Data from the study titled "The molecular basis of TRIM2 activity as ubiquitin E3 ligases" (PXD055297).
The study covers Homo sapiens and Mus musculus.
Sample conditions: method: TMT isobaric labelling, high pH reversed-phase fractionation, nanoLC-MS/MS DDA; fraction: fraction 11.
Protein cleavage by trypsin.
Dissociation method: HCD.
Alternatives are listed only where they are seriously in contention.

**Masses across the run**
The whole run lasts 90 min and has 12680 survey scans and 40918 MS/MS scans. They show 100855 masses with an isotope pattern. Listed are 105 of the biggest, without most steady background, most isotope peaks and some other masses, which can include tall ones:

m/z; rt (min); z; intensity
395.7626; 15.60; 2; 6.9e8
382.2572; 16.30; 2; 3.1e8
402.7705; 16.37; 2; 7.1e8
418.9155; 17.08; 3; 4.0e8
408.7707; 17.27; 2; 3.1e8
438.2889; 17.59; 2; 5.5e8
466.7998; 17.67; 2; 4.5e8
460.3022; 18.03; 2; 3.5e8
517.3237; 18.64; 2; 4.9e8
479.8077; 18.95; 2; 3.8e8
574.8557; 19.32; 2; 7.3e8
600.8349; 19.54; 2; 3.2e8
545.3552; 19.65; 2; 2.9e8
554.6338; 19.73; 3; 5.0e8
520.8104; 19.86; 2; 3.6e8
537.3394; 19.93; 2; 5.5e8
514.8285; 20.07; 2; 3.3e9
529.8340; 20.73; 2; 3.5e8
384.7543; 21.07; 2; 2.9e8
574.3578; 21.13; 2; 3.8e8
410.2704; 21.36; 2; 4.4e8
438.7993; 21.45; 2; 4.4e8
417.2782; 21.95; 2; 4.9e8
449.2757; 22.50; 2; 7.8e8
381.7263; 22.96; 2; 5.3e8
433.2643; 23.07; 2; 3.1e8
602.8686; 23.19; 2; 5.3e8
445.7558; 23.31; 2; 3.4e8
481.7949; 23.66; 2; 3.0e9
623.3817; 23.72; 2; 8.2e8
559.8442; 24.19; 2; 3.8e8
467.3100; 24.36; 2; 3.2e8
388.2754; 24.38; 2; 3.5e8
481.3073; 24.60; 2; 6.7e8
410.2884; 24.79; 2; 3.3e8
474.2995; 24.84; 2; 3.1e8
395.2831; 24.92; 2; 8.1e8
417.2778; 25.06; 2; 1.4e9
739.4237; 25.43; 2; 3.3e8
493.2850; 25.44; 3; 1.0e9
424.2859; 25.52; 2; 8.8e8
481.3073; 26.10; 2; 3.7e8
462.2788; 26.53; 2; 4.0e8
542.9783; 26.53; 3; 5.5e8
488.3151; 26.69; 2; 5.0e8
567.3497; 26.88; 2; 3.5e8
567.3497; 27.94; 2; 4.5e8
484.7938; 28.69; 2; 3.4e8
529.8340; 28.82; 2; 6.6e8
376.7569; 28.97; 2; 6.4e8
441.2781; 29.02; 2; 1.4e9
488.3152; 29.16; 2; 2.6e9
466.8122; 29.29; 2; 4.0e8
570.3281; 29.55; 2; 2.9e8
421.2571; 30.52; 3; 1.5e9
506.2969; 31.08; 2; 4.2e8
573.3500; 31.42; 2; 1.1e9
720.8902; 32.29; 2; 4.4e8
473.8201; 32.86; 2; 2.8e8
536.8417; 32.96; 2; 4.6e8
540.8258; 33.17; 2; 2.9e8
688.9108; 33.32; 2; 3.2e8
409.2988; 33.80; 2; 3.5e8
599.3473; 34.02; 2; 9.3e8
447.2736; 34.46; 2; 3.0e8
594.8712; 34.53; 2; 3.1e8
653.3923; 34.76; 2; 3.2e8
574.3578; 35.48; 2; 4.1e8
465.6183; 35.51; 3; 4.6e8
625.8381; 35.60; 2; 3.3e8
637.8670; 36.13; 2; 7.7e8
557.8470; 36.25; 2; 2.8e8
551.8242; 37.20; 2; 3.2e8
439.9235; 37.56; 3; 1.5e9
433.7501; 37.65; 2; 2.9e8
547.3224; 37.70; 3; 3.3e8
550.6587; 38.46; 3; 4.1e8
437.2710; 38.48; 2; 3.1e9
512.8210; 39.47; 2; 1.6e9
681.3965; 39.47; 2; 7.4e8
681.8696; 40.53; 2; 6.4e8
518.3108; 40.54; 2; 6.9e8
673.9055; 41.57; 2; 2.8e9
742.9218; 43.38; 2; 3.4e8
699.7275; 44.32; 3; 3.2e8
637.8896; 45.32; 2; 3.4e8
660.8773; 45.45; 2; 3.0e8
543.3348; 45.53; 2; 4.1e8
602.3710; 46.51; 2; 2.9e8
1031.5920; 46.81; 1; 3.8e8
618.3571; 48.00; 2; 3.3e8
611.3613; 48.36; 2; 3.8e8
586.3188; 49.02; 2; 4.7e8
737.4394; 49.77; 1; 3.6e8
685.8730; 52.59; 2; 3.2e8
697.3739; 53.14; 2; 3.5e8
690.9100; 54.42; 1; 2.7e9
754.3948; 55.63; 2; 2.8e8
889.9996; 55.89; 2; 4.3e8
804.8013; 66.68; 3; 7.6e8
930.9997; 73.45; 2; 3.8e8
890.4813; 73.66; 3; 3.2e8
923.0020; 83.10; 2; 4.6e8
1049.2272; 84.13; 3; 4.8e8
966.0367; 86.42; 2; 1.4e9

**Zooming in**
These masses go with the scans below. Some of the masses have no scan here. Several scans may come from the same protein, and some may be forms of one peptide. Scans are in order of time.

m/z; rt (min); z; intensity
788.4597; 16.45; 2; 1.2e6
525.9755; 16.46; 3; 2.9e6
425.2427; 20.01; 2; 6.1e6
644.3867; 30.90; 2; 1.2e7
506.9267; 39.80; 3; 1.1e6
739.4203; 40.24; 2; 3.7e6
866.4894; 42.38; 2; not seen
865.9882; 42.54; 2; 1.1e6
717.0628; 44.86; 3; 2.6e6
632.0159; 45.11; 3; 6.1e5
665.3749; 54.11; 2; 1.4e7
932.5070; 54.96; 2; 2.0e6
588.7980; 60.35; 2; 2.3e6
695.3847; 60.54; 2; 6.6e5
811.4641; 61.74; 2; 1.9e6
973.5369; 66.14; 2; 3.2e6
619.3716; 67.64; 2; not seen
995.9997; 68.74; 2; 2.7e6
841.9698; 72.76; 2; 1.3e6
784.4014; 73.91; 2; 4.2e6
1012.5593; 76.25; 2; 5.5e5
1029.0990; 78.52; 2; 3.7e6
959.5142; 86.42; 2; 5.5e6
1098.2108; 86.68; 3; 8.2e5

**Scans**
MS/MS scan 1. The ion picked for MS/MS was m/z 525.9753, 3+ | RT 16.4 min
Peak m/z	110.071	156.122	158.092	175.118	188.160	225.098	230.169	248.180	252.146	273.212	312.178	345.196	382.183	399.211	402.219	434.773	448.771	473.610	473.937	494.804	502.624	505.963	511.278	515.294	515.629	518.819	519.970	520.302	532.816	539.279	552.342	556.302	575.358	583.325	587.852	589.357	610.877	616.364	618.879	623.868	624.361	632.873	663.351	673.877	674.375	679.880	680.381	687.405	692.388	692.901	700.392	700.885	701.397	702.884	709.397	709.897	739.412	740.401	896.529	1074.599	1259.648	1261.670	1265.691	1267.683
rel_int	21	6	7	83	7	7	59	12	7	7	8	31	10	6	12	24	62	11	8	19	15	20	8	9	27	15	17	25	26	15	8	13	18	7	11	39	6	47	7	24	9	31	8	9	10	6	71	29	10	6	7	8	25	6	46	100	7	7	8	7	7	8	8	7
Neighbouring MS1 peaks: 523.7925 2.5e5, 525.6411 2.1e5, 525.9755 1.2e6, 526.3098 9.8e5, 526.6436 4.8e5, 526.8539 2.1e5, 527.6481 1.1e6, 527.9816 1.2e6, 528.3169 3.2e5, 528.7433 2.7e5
Identified fragments:
y1+ +R 175.12
y2+ +H 312.18
y3+ +S 399.21
y5+ +AI 583.33
y6+ +P 680.38
y8++ +HK[TMT6plex] 587.85
y9++ +G 616.36
b1+ +[TMT6plex]-D 345.20
b2+ +G 402.22
b3+ +H 539.28
b4+ +K[TMT6plex] 896.53
b4++ 448.77
b6++ +PA 532.82
b7++ +I 589.36
b8++ +S 632.87
b9++ +H 701.40
y1-NH3+ 158.09
y3-NH3+ 382.18
y6-NH3+ 663.35
b8-H2O++ 623.87
b8-NH3++ 624.36
b9-H2O++ 692.39
a3+ 511.28
p-H2O+++ 519.97
p-NH3+++ 520.30
internal SH 225.10
internal GHK[TMT6plex] 552.34
imm H 110.07
whole tag 230.17
Shortlist: {"[TMT6plex]-DGHK[TMT6plex]PAISHR": "99%"}
Protein: Activin receptor type-2A (Acvr2a, P27038)

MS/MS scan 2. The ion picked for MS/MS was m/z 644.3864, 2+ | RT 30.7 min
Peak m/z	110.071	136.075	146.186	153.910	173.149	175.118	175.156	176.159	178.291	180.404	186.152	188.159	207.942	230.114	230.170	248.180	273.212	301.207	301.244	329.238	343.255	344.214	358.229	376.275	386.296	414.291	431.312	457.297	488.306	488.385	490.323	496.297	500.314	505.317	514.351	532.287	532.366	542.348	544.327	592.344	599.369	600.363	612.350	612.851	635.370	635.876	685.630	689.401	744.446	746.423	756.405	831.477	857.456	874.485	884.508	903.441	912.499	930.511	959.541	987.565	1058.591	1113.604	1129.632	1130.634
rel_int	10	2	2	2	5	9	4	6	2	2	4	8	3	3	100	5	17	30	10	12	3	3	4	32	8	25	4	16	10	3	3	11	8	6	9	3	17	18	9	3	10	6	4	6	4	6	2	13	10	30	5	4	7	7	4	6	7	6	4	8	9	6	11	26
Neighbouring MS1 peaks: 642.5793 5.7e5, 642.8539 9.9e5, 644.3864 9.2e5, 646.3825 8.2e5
Identified fragments:
y1+ +K[TMT6plex] 376.28
y2+ +E 505.32
y3+ +S 592.34
y4+ +P 689.40
y5+ +G 746.42
y6+ +Q 874.49
y7+ +L 987.57
b1+ +[TMT6plex]-A 301.21
b2+ +L 414.29
b3+ +Q 542.35
b4+ +G 599.37
b7+ +PSE 912.50
y6-NH3+ 857.46
a1+ 273.21
a2+ 386.30
a3+ 514.35
a7+ 884.51
p-NH3++ 635.88
whole tag 230.17
Shortlist: {"[TMT6plex]-ALQGPSEK[TMT6plex]": "99%"}
Protein: SLX4 structure-specific endonuclease subunit homolog (S. cerevisiae) (Slx4, F7A9G8)

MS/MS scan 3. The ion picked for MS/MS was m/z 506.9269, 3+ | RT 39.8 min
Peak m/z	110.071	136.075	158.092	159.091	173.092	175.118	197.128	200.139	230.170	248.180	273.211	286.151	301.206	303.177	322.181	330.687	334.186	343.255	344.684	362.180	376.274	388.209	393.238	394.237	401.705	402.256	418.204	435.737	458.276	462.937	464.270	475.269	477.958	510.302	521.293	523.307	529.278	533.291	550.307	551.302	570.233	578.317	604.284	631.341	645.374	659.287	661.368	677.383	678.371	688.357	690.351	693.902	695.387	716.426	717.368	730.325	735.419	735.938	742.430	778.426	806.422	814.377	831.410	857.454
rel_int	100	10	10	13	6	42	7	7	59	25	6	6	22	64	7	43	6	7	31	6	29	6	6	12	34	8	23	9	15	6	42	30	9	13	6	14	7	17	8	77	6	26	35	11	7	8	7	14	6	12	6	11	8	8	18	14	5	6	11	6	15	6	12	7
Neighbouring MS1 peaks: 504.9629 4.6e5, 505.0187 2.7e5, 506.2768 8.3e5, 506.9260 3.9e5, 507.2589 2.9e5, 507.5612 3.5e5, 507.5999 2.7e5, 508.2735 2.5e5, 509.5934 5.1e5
Identified fragments:
y1+ +R 175.12
y3+ +GA 303.18
y4+ +D 418.20
y5+ +W 604.28
y6+ +L 717.37
y7+ +N 831.41
b1+ +[TMT6plex]-A 301.21
b2+ +Y 464.27
b3+ +S 551.30
b4+ +H 688.36
b4++ 344.68
b5++ +N 401.71
y1-NH3+ 158.09
y3-NH3+ 286.15
y7-NH3+ 814.38
b3-H2O+ 533.29
a1+ 273.21
a3+ 523.31
imm H 110.07
imm Y 136.08
imm W 159.09
whole tag 230.17
Shortlist: {"[TMT6plex]-AYSHNLWDGAR": "99%"}
Protein: DGAT1/2-independent enzyme synthesizing storage lipids (Tmem68, Q9D850)

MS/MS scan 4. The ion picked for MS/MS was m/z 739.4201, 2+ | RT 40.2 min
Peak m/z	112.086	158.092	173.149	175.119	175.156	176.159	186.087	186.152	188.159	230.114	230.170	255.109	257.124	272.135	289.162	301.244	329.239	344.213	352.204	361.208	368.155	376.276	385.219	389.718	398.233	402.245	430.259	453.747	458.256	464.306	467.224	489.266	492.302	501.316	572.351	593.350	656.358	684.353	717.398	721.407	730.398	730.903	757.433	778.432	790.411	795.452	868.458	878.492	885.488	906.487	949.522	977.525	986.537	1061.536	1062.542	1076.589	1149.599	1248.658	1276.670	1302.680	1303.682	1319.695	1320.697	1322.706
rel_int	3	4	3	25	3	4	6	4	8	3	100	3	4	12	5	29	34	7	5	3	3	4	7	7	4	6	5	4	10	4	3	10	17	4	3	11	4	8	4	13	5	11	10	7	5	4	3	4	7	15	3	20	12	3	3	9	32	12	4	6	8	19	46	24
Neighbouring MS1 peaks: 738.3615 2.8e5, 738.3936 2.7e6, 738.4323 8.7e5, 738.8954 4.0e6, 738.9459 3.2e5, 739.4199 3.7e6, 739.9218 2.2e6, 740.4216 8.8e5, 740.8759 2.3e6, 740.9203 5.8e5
Identified fragments:
y1+ +R 175.12
y2+ +N 289.16
y3+ +L 402.25
y4+ +V 501.32
y5+ +A 572.35
y7+ +GQ 757.43
y8+ +Q 885.49
y9+ +T 986.54
y10+ +Y 1149.60
b1+ +[TMT6plex]-V 329.24
b2+ +Y 492.30
b3+ +T 593.35
b4+ +Q 721.41
b5+ +G 778.43
b6+ +Q 906.49
b7+ +A 977.53
b8+ +V 1076.59
y1-NH3+ 158.09
y2-NH3+ 272.14
y3-NH3+ 385.22
y8-NH3+ 868.46
a1+ 301.24
a2+ 464.31
a6+ 878.49
p-NH3++ 730.90
internal QG 186.09
internal TQ 230.11
internal GQA 257.12
imm R-NH3 112.09
whole tag 230.17
Shortlist: {"[TMT6plex]-VYTQGQAVLNR": "99%"}
Protein: Aminopeptidase B (Rnpep, Q8VCT3)

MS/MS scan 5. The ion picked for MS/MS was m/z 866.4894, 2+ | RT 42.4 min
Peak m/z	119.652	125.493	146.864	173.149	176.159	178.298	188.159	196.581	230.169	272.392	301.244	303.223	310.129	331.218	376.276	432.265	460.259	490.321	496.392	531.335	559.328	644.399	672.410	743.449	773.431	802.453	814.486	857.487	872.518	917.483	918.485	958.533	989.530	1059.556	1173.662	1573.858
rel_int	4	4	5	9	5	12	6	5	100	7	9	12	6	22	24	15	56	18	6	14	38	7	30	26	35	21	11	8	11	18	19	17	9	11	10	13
Identified fragments:
y1+ +K[TMT6plex] 376.28
y2+ +N 490.32
y5+ +PGE 773.43
y7+ +GS 917.48
y9+ +AA 1059.56
b1+ +[TMT6plex]-T 331.22
b2+ +E 460.26
b3+ +V 559.33
b4+ +L 672.41
b5+ +A 743.45
b6+ +A 814.49
b8+ +GS 958.53
a1+ 303.22
a2+ 432.27
a3+ 531.34
p-NH3++ 857.49
whole tag 230.17
y7+ iso1 918.49
Shortlist: {"[TMT6plex]-TEVLAAGSPGENK[TMT6plex] via the M+1 peak": "99%"}
Protein: Metal transporter CNNM2 (Cnnm2, Q3TWN3)

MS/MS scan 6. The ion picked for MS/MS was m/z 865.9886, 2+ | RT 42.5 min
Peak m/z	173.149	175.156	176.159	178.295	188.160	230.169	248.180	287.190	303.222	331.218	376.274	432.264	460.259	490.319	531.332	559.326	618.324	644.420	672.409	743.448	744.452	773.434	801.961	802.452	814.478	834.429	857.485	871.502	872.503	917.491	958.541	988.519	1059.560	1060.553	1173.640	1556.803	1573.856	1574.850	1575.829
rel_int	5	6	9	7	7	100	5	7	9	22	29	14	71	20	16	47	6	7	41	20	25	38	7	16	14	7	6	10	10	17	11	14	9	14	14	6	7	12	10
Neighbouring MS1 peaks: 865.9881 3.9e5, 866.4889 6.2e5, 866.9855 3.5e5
Identified fragments:
y1+ +K[TMT6plex] 376.27
y2+ +N 490.32
y5+ +PGE 773.43
y7+ +GS 917.49
y8+ +A 988.52
y9+ +A 1059.56
b1+ +[TMT6plex]-T 331.22
b2+ +E 460.26
b3+ +V 559.33
b4+ +L 672.41
b5+ +A 743.45
b6+ +A 814.48
b7+ +G 871.50
b8+ +S 958.54
a1+ 303.22
a2+ 432.26
a3+ 531.33
a4+ 644.42
p-NH3++ 857.49
whole tag 230.17
b7+ iso1 872.50
Shortlist: {"[TMT6plex]-TEVLAAGSPGENK[TMT6plex]": "99%"}
Protein: Metal transporter CNNM2 (Cnnm2, Q3TWN3)

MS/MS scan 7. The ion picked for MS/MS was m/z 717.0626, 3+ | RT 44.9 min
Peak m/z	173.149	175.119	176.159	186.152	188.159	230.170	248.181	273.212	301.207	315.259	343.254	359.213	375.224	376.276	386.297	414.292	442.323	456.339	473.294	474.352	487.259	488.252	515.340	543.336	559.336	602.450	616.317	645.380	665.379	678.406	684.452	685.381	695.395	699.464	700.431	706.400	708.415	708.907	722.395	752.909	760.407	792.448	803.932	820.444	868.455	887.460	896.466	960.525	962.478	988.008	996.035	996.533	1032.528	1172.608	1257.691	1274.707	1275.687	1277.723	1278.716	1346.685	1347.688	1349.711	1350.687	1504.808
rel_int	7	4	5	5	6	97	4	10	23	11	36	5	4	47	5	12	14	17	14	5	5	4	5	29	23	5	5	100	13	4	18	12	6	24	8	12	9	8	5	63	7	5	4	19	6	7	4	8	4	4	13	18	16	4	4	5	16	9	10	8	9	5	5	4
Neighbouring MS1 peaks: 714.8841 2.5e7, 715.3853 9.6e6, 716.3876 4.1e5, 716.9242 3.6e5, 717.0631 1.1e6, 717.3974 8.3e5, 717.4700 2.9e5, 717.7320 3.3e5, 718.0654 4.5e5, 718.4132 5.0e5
Identified fragments:
y1+ +K[TMT6plex] 376.28
y4+ +PGD 645.38
y5+ +D 760.41
y6++ +K[TMT6plex] 559.34
y8++ +PD 665.38
y9++ +N 722.40
y10++ +Y 803.93
y11++ +E 868.46
b1+ +[TMT6plex]-A 301.21
b2+ +L 414.29
b3+ +E 543.34
b4+ +Y 706.40
b5+ +N 820.44
b7+ +PD 1032.53
b8++ +K[TMT6plex] 695.40
b9+ +D 1504.81
b9++ 752.91
b12++ +PGD 887.46
y2-H2O+ 473.29
a1+ 273.21
a2+ 386.30
a3+ 515.34
a4+ 678.41
a5+ 792.45
whole tag 230.17
Shortlist: {"[TMT6plex]-ALEYNPDK[TMT6plex]DPGDK[TMT6plex]": "99%"}
Protein: ATPase family, AAA domain containing 2B (Atad2b, E9Q166)

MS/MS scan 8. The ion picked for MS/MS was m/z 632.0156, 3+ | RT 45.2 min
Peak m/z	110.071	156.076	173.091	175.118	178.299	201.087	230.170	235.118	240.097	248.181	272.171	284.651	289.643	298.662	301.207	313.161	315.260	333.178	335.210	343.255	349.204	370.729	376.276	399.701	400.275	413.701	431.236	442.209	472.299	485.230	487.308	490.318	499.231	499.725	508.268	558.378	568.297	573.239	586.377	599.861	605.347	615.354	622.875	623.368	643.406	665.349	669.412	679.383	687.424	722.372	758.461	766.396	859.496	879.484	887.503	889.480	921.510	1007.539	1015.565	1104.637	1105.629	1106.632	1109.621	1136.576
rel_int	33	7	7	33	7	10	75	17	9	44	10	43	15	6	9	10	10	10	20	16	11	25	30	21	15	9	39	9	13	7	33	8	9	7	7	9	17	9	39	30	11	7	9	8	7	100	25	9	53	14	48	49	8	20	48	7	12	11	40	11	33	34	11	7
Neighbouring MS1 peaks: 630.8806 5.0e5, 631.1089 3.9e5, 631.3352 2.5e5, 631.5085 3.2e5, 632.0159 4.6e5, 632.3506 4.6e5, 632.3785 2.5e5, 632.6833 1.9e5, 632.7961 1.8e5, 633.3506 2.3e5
Identified fragments:
y1+ +R 175.12
y5+ 431.24
y6+ +H 568.30
y6++ 284.65
y7+ +P 665.35
y7++ 333.18
y8+ +T 766.40
y9+ +I 879.48
y10+ +Q 1007.54
y11+ +E 1136.58
b2+ +[TMT6plex]-GL 400.28
b3+ +S 487.31
b4+ +V 586.38
b5+ +T 687.42
b6+ +A 758.46
b7+ +E 887.50
b8+ +Q 1015.57
b5-H2O+ 669.41
a4+ 558.38
internal TA 173.09
internal AE 201.09
internal PH 235.12
imm H 110.07
whole tag 230.17
Shortlist: {"[TMT6plex]-GLSVTAEQITPHGAGAR": "98%"}
Protein: ATPase family, AAA domain containing 2B (Atad2b, E9Q166)

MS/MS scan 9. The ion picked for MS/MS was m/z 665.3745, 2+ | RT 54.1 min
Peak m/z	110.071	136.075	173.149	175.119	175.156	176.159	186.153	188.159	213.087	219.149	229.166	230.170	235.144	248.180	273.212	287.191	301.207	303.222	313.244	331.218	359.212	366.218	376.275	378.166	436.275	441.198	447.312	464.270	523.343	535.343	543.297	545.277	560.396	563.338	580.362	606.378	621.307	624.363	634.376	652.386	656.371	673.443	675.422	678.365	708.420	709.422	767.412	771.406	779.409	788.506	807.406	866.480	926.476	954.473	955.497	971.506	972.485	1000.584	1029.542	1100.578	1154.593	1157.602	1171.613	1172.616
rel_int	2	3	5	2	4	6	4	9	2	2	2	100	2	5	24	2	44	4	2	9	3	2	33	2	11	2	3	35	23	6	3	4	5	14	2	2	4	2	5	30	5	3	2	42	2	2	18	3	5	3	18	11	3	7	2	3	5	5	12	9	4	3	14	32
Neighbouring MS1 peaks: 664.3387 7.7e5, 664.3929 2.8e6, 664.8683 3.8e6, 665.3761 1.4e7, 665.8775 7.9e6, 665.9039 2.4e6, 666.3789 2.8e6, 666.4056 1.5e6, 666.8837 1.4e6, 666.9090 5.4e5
Identified fragments:
y1+ +K[TMT6plex] 376.28
y2+ +F 523.34
y3+ +E 652.39
y4+ +D 767.41
y5+ +V 866.48
y6+ +Y 1029.54
b1+ +[TMT6plex]-A 301.21
b2+ +Y 464.27
b3+ +V 563.34
b4+ +D 678.37
b5+ +E 807.41
b6+ +F 954.47
y3-H2O+ 634.38
a1+ 273.21
a2+ 436.28
a3+ 535.34
a5+ 779.41
a6+ 926.48
p-H2O++ 656.37
internal YVD 378.17
imm Y 136.08
whole tag 230.17
Shortlist: {"[TMT6plex]-AYVDEFK[TMT6plex]": "99%"}
Protein: Aminopeptidase B (Rnpep, Q8VCT3)

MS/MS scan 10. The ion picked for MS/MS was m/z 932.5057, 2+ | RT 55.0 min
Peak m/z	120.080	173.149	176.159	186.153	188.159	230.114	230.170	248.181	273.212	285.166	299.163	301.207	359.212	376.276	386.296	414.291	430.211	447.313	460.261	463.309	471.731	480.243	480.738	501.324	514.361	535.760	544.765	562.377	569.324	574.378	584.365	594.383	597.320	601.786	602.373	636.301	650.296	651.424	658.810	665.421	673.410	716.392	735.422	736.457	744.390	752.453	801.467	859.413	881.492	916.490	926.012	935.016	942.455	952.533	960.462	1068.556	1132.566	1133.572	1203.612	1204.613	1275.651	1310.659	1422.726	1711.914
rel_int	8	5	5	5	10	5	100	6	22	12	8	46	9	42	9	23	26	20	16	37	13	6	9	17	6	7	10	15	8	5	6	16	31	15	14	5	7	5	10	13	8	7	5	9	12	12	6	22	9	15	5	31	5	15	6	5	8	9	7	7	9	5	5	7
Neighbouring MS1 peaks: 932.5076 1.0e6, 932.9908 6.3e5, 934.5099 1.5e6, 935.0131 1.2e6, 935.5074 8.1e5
Identified fragments: nothing assigned
Shortlist: none found

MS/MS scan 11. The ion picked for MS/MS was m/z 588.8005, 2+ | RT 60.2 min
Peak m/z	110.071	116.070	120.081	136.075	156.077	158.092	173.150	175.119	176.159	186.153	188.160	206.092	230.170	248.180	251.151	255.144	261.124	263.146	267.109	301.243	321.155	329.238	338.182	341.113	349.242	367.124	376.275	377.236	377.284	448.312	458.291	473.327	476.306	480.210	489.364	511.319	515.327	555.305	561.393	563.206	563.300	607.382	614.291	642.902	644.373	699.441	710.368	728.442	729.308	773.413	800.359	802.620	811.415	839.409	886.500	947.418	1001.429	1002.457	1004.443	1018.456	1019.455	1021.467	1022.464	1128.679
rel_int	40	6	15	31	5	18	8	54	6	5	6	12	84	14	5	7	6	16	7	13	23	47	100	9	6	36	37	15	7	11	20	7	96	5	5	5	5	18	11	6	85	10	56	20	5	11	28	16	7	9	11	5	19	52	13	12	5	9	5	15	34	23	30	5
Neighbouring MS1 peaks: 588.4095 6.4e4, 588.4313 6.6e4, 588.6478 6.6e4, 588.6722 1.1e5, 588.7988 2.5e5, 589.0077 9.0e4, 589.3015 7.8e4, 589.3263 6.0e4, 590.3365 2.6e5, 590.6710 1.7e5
Identified fragments:
y1+ +R 175.12
y2+ +Y 338.18
y4+ +FE 614.29
y5+ +D 729.31
y6+ +A 800.36
b1+ +[TMT6plex]-F 377.24
b3+ +AD 563.30
b4+ +F 710.37
b5+ +E 839.41
b6+ +Y 1002.46
y1-NH3+ 158.09
y2-NH3+ 321.16
a1+ 349.24
a5+ 811.42
imm F 120.08
imm Y 136.08
whole tag 230.17
Shortlist: {"[TMT6plex]-FADFEYR": "99%"}
Protein: Protein LSM14 homolog A (Lsm14a, Q8K2F8)

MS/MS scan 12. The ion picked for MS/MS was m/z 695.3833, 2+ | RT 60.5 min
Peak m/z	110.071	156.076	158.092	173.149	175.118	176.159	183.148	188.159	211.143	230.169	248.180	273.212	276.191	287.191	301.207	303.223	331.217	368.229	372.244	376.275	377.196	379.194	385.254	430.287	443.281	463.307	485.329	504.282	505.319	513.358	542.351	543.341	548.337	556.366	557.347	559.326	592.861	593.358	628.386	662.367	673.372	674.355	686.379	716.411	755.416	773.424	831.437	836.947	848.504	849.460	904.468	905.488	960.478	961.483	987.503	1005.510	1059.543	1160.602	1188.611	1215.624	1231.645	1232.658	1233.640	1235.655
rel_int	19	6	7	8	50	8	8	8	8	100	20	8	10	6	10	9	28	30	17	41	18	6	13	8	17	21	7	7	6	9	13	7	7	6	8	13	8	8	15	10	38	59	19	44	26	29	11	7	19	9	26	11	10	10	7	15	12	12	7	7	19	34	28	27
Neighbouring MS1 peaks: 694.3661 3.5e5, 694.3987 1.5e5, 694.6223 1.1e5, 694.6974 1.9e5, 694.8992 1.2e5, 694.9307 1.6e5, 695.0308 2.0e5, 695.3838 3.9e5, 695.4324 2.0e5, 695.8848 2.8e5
Identified fragments:
y1+ +R 175.12
y3+ +PL 385.25
y6+ +VMT 716.41
y7+ +D 831.44
y8+ +E 960.48
y9+ +V 1059.54
b1+ +[TMT6plex]-T 331.22
b2+ +V 430.29
b3+ +E 559.33
b4+ +D 674.36
b5+ +V 773.42
b6+ +M 904.47
b7+ +T 1005.51
y1-NH3+ 158.09
y3-NH3+ 368.23
b5-H2O+ 755.42
b7-H2O+ 987.50
a1+ 303.22
p-H2O++ 686.38
whole tag 230.17
y8+ iso1 961.48
Shortlist: {"[TMT6plex]-TVEDVMTPLR": "99%"}
Protein: Metal transporter CNNM2 (Cnnm2, Q3TWN3)

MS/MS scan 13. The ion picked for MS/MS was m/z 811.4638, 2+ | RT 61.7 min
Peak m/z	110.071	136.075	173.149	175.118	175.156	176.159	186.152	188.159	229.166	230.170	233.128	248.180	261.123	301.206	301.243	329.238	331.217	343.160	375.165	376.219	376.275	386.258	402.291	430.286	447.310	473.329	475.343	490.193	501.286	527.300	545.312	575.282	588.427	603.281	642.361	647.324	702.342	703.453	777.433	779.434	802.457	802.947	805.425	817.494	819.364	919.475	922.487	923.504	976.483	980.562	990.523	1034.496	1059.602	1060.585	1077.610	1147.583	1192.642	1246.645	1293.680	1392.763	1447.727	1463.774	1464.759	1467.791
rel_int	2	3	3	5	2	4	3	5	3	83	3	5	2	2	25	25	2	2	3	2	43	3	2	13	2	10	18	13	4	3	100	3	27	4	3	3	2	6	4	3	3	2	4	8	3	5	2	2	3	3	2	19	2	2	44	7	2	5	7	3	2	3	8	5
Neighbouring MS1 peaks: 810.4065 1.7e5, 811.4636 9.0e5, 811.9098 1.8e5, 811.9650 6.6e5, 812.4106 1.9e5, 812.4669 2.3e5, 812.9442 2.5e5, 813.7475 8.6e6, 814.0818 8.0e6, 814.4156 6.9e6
Identified fragments:
y1+ +K[TMT6plex] 376.28
y2+ +V 475.34
y3+ +L 588.43
y4+ +D 703.45
y5+ +N 817.49
y6+ +Y 980.56
y7+ +P 1077.61
y8+ +D 1192.64
y9+ +T 1293.68
b1+ +[TMT6plex]-V 329.24
b2+ +T 430.29
b3+ +D 545.31
b4+ +P 642.36
b5+ +Y 805.43
b6+ +N 919.48
b7+ +D 1034.50
b8+ +L 1147.58
b9+ +V 1246.65
y7-H2O+ 1059.60
y7-NH3+ 1060.59
b3-H2O+ 527.30
a1+ 301.24
a2+ 402.29
a5+ 777.43
p-H2O++ 802.46
p-NH3++ 802.95
internal PY-CO 233.13
internal PY 261.12
internal NDL 343.16
internal PYN 375.17
internal DPYN 490.19
internal PYNDLV 702.34
imm Y 136.08
whole tag 230.17
Shortlist: {"[TMT6plex]-VTDPYNDLVK[TMT6plex]": "99%"}
Protein: Metal transporter CNNM2 (Cnnm2, Q3TWN3)

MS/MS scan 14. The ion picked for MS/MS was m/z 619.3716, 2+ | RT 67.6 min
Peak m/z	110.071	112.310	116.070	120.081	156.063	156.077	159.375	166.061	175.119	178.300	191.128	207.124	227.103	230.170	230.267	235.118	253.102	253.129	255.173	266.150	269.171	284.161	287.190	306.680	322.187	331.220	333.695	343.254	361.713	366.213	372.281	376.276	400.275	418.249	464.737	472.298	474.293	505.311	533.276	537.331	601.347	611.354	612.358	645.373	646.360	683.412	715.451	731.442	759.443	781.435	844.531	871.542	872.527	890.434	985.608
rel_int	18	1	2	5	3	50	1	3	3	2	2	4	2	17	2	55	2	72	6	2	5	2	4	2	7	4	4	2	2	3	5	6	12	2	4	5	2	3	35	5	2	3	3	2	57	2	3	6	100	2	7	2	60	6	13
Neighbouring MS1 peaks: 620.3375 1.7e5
Identified fragments:
y1+ +H 156.08
y2+ +P 253.13
y3+ +L 366.21
b1+ +[TMT6plex]-T 331.22
b2+ +S 418.25
b3+ +D 533.28
b4+ +I 646.36
b5+ +I 759.44
b6+ +I 872.53
b7+ +L 985.61
y2-H2O+ 235.12
a6+ 844.53
imm H 110.07
whole tag 230.17
Shortlist: {"[TMT6plex]-TSDIIILPH": "99%"}
Protein: Metal transporter CNNM2 (Cnnm2, Q3TWN3)

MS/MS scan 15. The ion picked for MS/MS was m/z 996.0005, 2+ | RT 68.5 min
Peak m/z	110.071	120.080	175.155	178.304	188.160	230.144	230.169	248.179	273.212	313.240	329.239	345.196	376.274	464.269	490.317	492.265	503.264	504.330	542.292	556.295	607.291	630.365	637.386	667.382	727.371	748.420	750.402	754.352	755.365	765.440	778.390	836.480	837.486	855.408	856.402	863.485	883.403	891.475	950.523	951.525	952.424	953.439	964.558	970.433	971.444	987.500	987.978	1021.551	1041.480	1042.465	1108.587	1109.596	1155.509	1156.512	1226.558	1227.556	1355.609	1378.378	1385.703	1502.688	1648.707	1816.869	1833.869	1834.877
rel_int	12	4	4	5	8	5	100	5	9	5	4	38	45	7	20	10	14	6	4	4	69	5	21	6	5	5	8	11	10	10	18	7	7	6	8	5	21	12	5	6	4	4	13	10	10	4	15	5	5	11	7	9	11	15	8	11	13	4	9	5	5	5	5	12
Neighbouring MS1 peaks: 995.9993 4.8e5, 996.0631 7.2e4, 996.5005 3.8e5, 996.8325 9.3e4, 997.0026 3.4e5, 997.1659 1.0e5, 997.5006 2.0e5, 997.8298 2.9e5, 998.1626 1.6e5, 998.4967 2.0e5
Identified fragments:
y1+ +K[TMT6plex] 376.27
y2+ +N 490.32
y3+ +F 637.39
y4+ +Q 765.44
y5+ +A 836.48
y6+ +N 950.52
y7+ +A 1021.55
y8+ +S 1108.59
b1+ +[TMT6plex]-D 345.20
b2+ +F 492.27
b3+ +D 607.29
b4+ +F 754.35
b5+ +E 883.40
b6+ +S 970.43
b7+ +A 1041.48
b8+ +N 1155.51
b9+ +A 1226.56
y4-NH3+ 748.42
b6-H2O+ 952.42
a2+ 464.27
a5+ 855.41
imm F 120.08
whole tag 230.17
y5+ iso1 837.49
b6+ iso1 971.44
y8+ iso1 1109.60
b8+ iso1 1156.51
b9+ iso1 1227.56
Shortlist: {"[TMT6plex]-DFDFESANAQFNK[TMT6plex]": "99%"}
Protein: Protein LSM14 homolog A (Lsm14a, Q8K2F8)

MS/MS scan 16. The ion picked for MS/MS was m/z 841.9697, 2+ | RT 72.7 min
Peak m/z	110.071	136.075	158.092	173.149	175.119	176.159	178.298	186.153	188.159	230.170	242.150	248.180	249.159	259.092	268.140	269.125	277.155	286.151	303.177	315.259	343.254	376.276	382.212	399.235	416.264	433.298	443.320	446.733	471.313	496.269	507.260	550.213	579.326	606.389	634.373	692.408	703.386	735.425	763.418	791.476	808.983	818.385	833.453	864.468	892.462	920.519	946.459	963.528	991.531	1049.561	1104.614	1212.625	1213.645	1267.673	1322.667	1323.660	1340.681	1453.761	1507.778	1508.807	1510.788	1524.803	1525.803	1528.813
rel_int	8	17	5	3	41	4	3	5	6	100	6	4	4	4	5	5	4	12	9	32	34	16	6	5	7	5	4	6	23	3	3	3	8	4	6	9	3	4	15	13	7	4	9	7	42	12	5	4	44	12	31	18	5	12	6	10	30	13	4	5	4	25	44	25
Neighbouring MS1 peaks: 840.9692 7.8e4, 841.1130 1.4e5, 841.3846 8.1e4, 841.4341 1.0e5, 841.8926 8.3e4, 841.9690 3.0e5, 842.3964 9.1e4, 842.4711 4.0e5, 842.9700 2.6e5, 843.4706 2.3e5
Identified fragments:
y1+ +R 175.12
y2+ +Q 303.18
y3+ +I 416.26
y4+ +Y 579.33
y5+ +L 692.41
y6+ +V 791.48
y7+ +E 920.52
y8+ +E 1049.56
y9+ +Y 1212.63
y10+ +Q 1340.68
b1+ +[TMT6plex]-I 343.25
b2+ +Q 471.31
b3+ +Y 634.37
b4+ +E 763.42
b5+ +E 892.46
b6+ +V 991.53
b7+ +L 1104.61
b8+ +Y 1267.67
b10+ +IQ 1508.81
y1-NH3+ 158.09
y2-NH3+ 286.15
y3-NH3+ 399.24
y10-H2O+ 1322.67
y10-NH3+ 1323.66
a1+ 315.26
a2+ 443.32
a4+ 735.43
a5+ 864.47
a6+ 963.53
p-NH3++ 833.45
internal IQ 242.15
internal LY-CO 249.16
internal EE 259.09
internal LY 277.16
internal QYEE 550.21
imm Y 136.08
whole tag 230.17
Shortlist: {"[TMT6plex]-IQYEEVLYIQR": "99%"}
Protein: ATPase family, AAA domain containing 2B (Atad2b, E9Q166)

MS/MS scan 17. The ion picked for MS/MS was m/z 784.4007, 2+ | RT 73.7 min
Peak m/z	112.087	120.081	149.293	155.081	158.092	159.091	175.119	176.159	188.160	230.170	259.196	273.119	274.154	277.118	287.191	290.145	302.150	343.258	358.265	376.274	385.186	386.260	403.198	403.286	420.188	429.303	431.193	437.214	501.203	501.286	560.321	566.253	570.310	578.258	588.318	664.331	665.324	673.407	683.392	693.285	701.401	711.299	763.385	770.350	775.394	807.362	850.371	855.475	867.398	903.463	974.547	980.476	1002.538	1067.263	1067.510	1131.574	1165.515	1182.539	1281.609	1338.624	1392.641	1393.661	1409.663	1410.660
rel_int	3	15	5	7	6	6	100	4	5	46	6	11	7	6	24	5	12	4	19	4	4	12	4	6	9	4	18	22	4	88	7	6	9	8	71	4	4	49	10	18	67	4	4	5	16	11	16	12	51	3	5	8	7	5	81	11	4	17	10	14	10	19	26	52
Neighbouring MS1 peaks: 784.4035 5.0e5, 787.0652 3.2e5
Identified fragments:
y1+ +R 175.12
y2+ +D 290.15
y3+ +F 437.21
y4+ +E 566.25
y6+ +GF 770.35
y7+ +P 867.40
y8+ +I 980.48
y9+ +S 1067.51
y10+ +D 1182.54
y11+ +V 1281.61
b1+ +[TMT6plex]-G 287.19
b2+ +V 386.26
b3+ +D 501.29
b4+ +S 588.32
b5+ +I 701.40
b7+ +PG 855.48
b8+ +F 1002.54
b9+ +E 1131.57
y1-NH3+ 158.09
y2-NH3+ 273.12
y3-NH3+ 420.19
y7-NH3+ 850.37
y10-NH3+ 1165.52
b4-H2O+ 570.31
b5-H2O+ 683.39
a1+ 259.20
a2+ 358.27
a4+ 560.32
a5+ 673.41
a8+ 974.55
p-H2O++ 775.39
internal PG 155.08
internal FE 277.12
internal PGF 302.15
internal PGFE 431.19
internal PGFEF 578.26
internal PGFEFD 693.29
imm R-NH3 112.09
imm F 120.08
whole tag 230.17
Shortlist: {"[TMT6plex]-GVDSIPGFEFDR": "99%"}
Protein: Aminopeptidase B (Rnpep, Q8VCT3)

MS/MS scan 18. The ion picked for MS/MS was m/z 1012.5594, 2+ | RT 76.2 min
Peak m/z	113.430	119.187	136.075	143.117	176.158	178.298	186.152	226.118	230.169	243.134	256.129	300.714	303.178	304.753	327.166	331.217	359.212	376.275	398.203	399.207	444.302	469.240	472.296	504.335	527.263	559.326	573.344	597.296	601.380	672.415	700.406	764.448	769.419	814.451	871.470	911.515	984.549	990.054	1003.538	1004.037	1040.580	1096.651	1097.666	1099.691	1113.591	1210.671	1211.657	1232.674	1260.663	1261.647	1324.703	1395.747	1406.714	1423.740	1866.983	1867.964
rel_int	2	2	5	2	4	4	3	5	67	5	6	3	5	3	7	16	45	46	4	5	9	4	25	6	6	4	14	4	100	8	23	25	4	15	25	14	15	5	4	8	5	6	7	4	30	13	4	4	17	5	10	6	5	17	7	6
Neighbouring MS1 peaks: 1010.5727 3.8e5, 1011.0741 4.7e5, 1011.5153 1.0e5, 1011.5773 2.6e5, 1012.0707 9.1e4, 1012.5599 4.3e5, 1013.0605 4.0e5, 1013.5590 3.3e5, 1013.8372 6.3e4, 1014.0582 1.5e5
Identified fragments:
y1+ +K[TMT6plex] 376.28
y2+ +Q 504.34
y3+ +P 601.38
y4+ +Y 764.45
y5+ +F 911.52
y8+ +GIE 1210.67
y9+ +N 1324.70
b1+ +[TMT6plex]-E 359.21
b2+ +L 472.30
b4+ +EV 700.41
b5+ +N 814.45
b6+ +G 871.47
b7+ +I 984.55
b8+ +E 1113.59
b9+ +F 1260.66
b10+ +Y 1423.74
b10-NH3+ 1406.71
a1+ 331.22
a2+ 444.30
a3+ 573.34
a4+ 672.42
a9+ 1232.67
p-H2O++ 1003.54
p-NH3++ 1004.04
internal PQ 226.12
internal LE 243.13
imm Y 136.08
whole tag 230.17
Shortlist: {"[TMT6plex]-ELEVNGIEFYPQK[TMT6plex]": "99%"}
Protein: Neuronal-specific septin-3 (Septin3, Q9Z1S5)

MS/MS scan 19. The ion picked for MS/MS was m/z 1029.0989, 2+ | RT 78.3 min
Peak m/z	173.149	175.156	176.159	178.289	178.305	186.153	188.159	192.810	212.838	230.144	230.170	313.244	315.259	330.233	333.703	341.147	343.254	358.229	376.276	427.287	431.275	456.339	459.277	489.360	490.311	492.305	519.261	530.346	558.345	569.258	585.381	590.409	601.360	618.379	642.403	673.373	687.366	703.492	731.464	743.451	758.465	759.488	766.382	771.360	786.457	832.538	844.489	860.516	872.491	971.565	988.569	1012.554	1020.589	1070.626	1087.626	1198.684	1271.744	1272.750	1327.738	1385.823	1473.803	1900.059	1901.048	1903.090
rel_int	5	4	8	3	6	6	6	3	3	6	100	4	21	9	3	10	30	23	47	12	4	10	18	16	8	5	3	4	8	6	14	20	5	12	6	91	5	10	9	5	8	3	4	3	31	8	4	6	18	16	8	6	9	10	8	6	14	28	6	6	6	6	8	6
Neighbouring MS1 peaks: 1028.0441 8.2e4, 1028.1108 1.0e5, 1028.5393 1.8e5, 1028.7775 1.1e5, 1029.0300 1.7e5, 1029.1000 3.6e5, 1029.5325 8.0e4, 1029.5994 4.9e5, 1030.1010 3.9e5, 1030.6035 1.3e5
Identified fragments:
y1+ +K[TMT6plex] 376.28
y2+ +L 489.36
y3+ +T 590.41
y4+ +I 703.49
y5+ +E 832.54
y9+ 1271.74
b1+ +[TMT6plex]-Q 358.23
b2+ +T 459.28
b3+ +V 558.35
b4+ +D 673.37
b5+ +I 786.46
b7+ +PE 1012.55
a1+ 330.23
a3+ 530.35
a5+ 758.47
p-NH3++ 1020.59
internal PEN 341.15
internal PENVE 569.26
whole tag 230.17
Shortlist: {"[TMT6plex]-QTVDIPENVEITLK[TMT6plex]": "99%"}
Protein: Large ribosomal subunit protein uL6 (Rpl9, P51410)

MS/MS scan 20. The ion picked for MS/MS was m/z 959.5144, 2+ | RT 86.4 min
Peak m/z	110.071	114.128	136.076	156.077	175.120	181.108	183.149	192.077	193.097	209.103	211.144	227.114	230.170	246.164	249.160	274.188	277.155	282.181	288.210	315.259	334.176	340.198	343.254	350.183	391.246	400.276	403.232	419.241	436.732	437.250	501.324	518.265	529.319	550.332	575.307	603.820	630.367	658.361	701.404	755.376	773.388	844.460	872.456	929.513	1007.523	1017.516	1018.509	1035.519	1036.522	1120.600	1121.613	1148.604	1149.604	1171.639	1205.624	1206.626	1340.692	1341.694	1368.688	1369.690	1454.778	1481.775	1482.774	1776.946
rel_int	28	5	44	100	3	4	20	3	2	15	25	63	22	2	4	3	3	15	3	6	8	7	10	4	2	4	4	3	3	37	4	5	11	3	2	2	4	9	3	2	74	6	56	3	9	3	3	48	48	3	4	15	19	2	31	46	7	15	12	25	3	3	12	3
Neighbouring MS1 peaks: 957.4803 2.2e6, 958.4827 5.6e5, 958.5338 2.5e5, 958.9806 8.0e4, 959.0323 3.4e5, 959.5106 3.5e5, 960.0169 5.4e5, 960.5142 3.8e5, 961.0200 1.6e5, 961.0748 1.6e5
Identified fragments:
y1+ +H 156.08
y2+ +A 227.11
y3+ +L 340.20
y4+ +P 437.25
y5+ +L 550.33
b1+ +[TMT6plex]-L 343.25
b2+ +G 400.28
b3+ +E 529.32
b4+ +E 658.36
b5+ +D 773.39
b6+ +V 872.46
b7+ +Y 1035.52
b8+ +I 1148.60
b9+ +G 1205.62
b10+ +Y 1368.69
b11+ +L 1481.78
y2-H2O+ 209.10
y4-H2O+ 419.24
b5-H2O+ 755.38
b7-H2O+ 1017.52
a1+ 315.26
a3+ 501.32
a4+ 630.37
a6+ 844.46
a7+ 1007.52
a10+ 1340.69
internal LP-CO 183.15
internal LP 211.14
internal YI-CO 249.16
internal YI 277.16
internal PLA 282.18
internal YIG 334.18
imm H 110.07
imm Y 136.08
whole tag 230.17
b7+ iso1 1036.52
b8+ iso1 1149.60
b9+ iso1 1206.63
Shortlist: {"[TMT6plex]-LGEEDVYIGYLPLAH": "99%"}
Protein: Fatty acid CoA ligase Acsl3 (Acsl3, Q9CZW4)

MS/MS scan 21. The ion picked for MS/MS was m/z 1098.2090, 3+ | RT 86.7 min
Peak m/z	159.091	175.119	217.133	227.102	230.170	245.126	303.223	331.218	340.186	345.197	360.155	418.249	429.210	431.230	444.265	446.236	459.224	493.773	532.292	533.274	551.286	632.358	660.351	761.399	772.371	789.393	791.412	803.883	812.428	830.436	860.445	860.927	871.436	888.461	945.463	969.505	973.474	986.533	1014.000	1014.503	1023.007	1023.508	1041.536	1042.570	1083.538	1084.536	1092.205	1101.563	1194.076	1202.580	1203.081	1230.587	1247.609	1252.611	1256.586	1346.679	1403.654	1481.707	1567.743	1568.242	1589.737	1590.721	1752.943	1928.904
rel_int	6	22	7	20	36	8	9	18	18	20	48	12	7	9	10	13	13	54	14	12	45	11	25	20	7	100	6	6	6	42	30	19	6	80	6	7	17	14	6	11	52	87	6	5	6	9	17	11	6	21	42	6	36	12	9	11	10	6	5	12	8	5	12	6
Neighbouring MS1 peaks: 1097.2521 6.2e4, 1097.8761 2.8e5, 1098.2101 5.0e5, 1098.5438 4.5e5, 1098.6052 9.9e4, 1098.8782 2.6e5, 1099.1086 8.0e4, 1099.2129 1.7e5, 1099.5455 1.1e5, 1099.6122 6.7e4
Identified fragments: nothing assigned
Shortlist: unknown
Some peaks fit a peptide that may have been co-isolated: [TMT6plex]-TSNQEVPFDVPELWFGDDRPSLSPSSR, 3+, precursor 1097.88. Ions: y1+ 175.12, b2+ 418.25, y4+ 446.24, b3+ 532.29, b4+ 660.35, b5+ 789.39, y8+ 830.44, b6+ 888.46, y9+ 986.53, y10+ 1101.56, b9+ 1247.61, b10+ 1346.68

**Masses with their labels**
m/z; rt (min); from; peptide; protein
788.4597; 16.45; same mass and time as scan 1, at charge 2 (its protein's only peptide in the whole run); [TMT6plex]-DGHK[TMT6plex]PAISHR; Acvr2a (rests on one peptide)
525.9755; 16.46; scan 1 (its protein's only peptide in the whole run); [TMT6plex]-DGHK[TMT6plex]PAISHR; Acvr2a (rests on one peptide)
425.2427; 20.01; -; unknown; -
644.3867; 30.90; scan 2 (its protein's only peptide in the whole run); [TMT6plex]-ALQGPSEK[TMT6plex]; Slx4 (rests on one peptide)
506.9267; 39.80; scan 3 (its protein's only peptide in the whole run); [TMT6plex]-AYSHNLWDGAR; Tmem68 (rests on one peptide)
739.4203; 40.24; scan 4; [TMT6plex]-VYTQGQAVLNR; Rnpep
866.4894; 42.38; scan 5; [TMT6plex]-TEVLAAGSPGENK[TMT6plex] via the M+1 peak; Cnnm2
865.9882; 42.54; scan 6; [TMT6plex]-TEVLAAGSPGENK[TMT6plex]; Cnnm2
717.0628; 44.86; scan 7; [TMT6plex]-ALEYNPDK[TMT6plex]DPGDK[TMT6plex]; Atad2b
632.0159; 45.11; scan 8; [TMT6plex]-GLSVTAEQITPHGAGAR; Atad2b
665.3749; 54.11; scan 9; [TMT6plex]-AYVDEFK[TMT6plex]; Rnpep
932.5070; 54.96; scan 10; unknown; -
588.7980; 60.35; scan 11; [TMT6plex]-FADFEYR; Lsm14a
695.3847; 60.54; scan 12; [TMT6plex]-TVEDVMTPLR; Cnnm2
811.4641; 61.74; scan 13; [TMT6plex]-VTDPYNDLVK[TMT6plex]; Cnnm2
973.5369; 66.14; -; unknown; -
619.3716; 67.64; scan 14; [TMT6plex]-TSDIIILPH; Cnnm2
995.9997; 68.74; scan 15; [TMT6plex]-DFDFESANAQFNK[TMT6plex]; Lsm14a
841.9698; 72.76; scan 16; [TMT6plex]-IQYEEVLYIQR; Atad2b
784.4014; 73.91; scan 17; [TMT6plex]-GVDSIPGFEFDR; Rnpep
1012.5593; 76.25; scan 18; [TMT6plex]-ELEVNGIEFYPQK[TMT6plex]; Septin3
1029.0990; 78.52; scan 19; [TMT6plex]-QTVDIPENVEITLK[TMT6plex]; Rpl9
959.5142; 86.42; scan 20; [TMT6plex]-LGEEDVYIGYLPLAH; Acsl3
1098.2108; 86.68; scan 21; unknown; -

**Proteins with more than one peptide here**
- Scans 4, 9 and 17: 3 peptides of Aminopeptidase B (Rnpep, Q8VCT3). These scans cover residues 166-176, 440-446 and 470-481 of its 650 residues.
- Scans 5, 6, 12, 13 and 14: 4 peptides of Metal transporter CNNM2 (Cnnm2, Q3TWN3). These scans cover residues 154-162, 420-429, 445-454 and 736-748 of its 875 residues.
- Scans 7, 8 and 16: 3 peptides of ATPase family, AAA domain containing 2B (Atad2b, E9Q166). These scans cover residues 889-899, 1036-1048 and 1088-1104 of its 1460 residues.
- Scans 11 and 15: 2 peptides of Protein LSM14 homolog A (Lsm14a, Q8K2F8). These scans cover residues 294-306 and 449-455 of its 462 residues.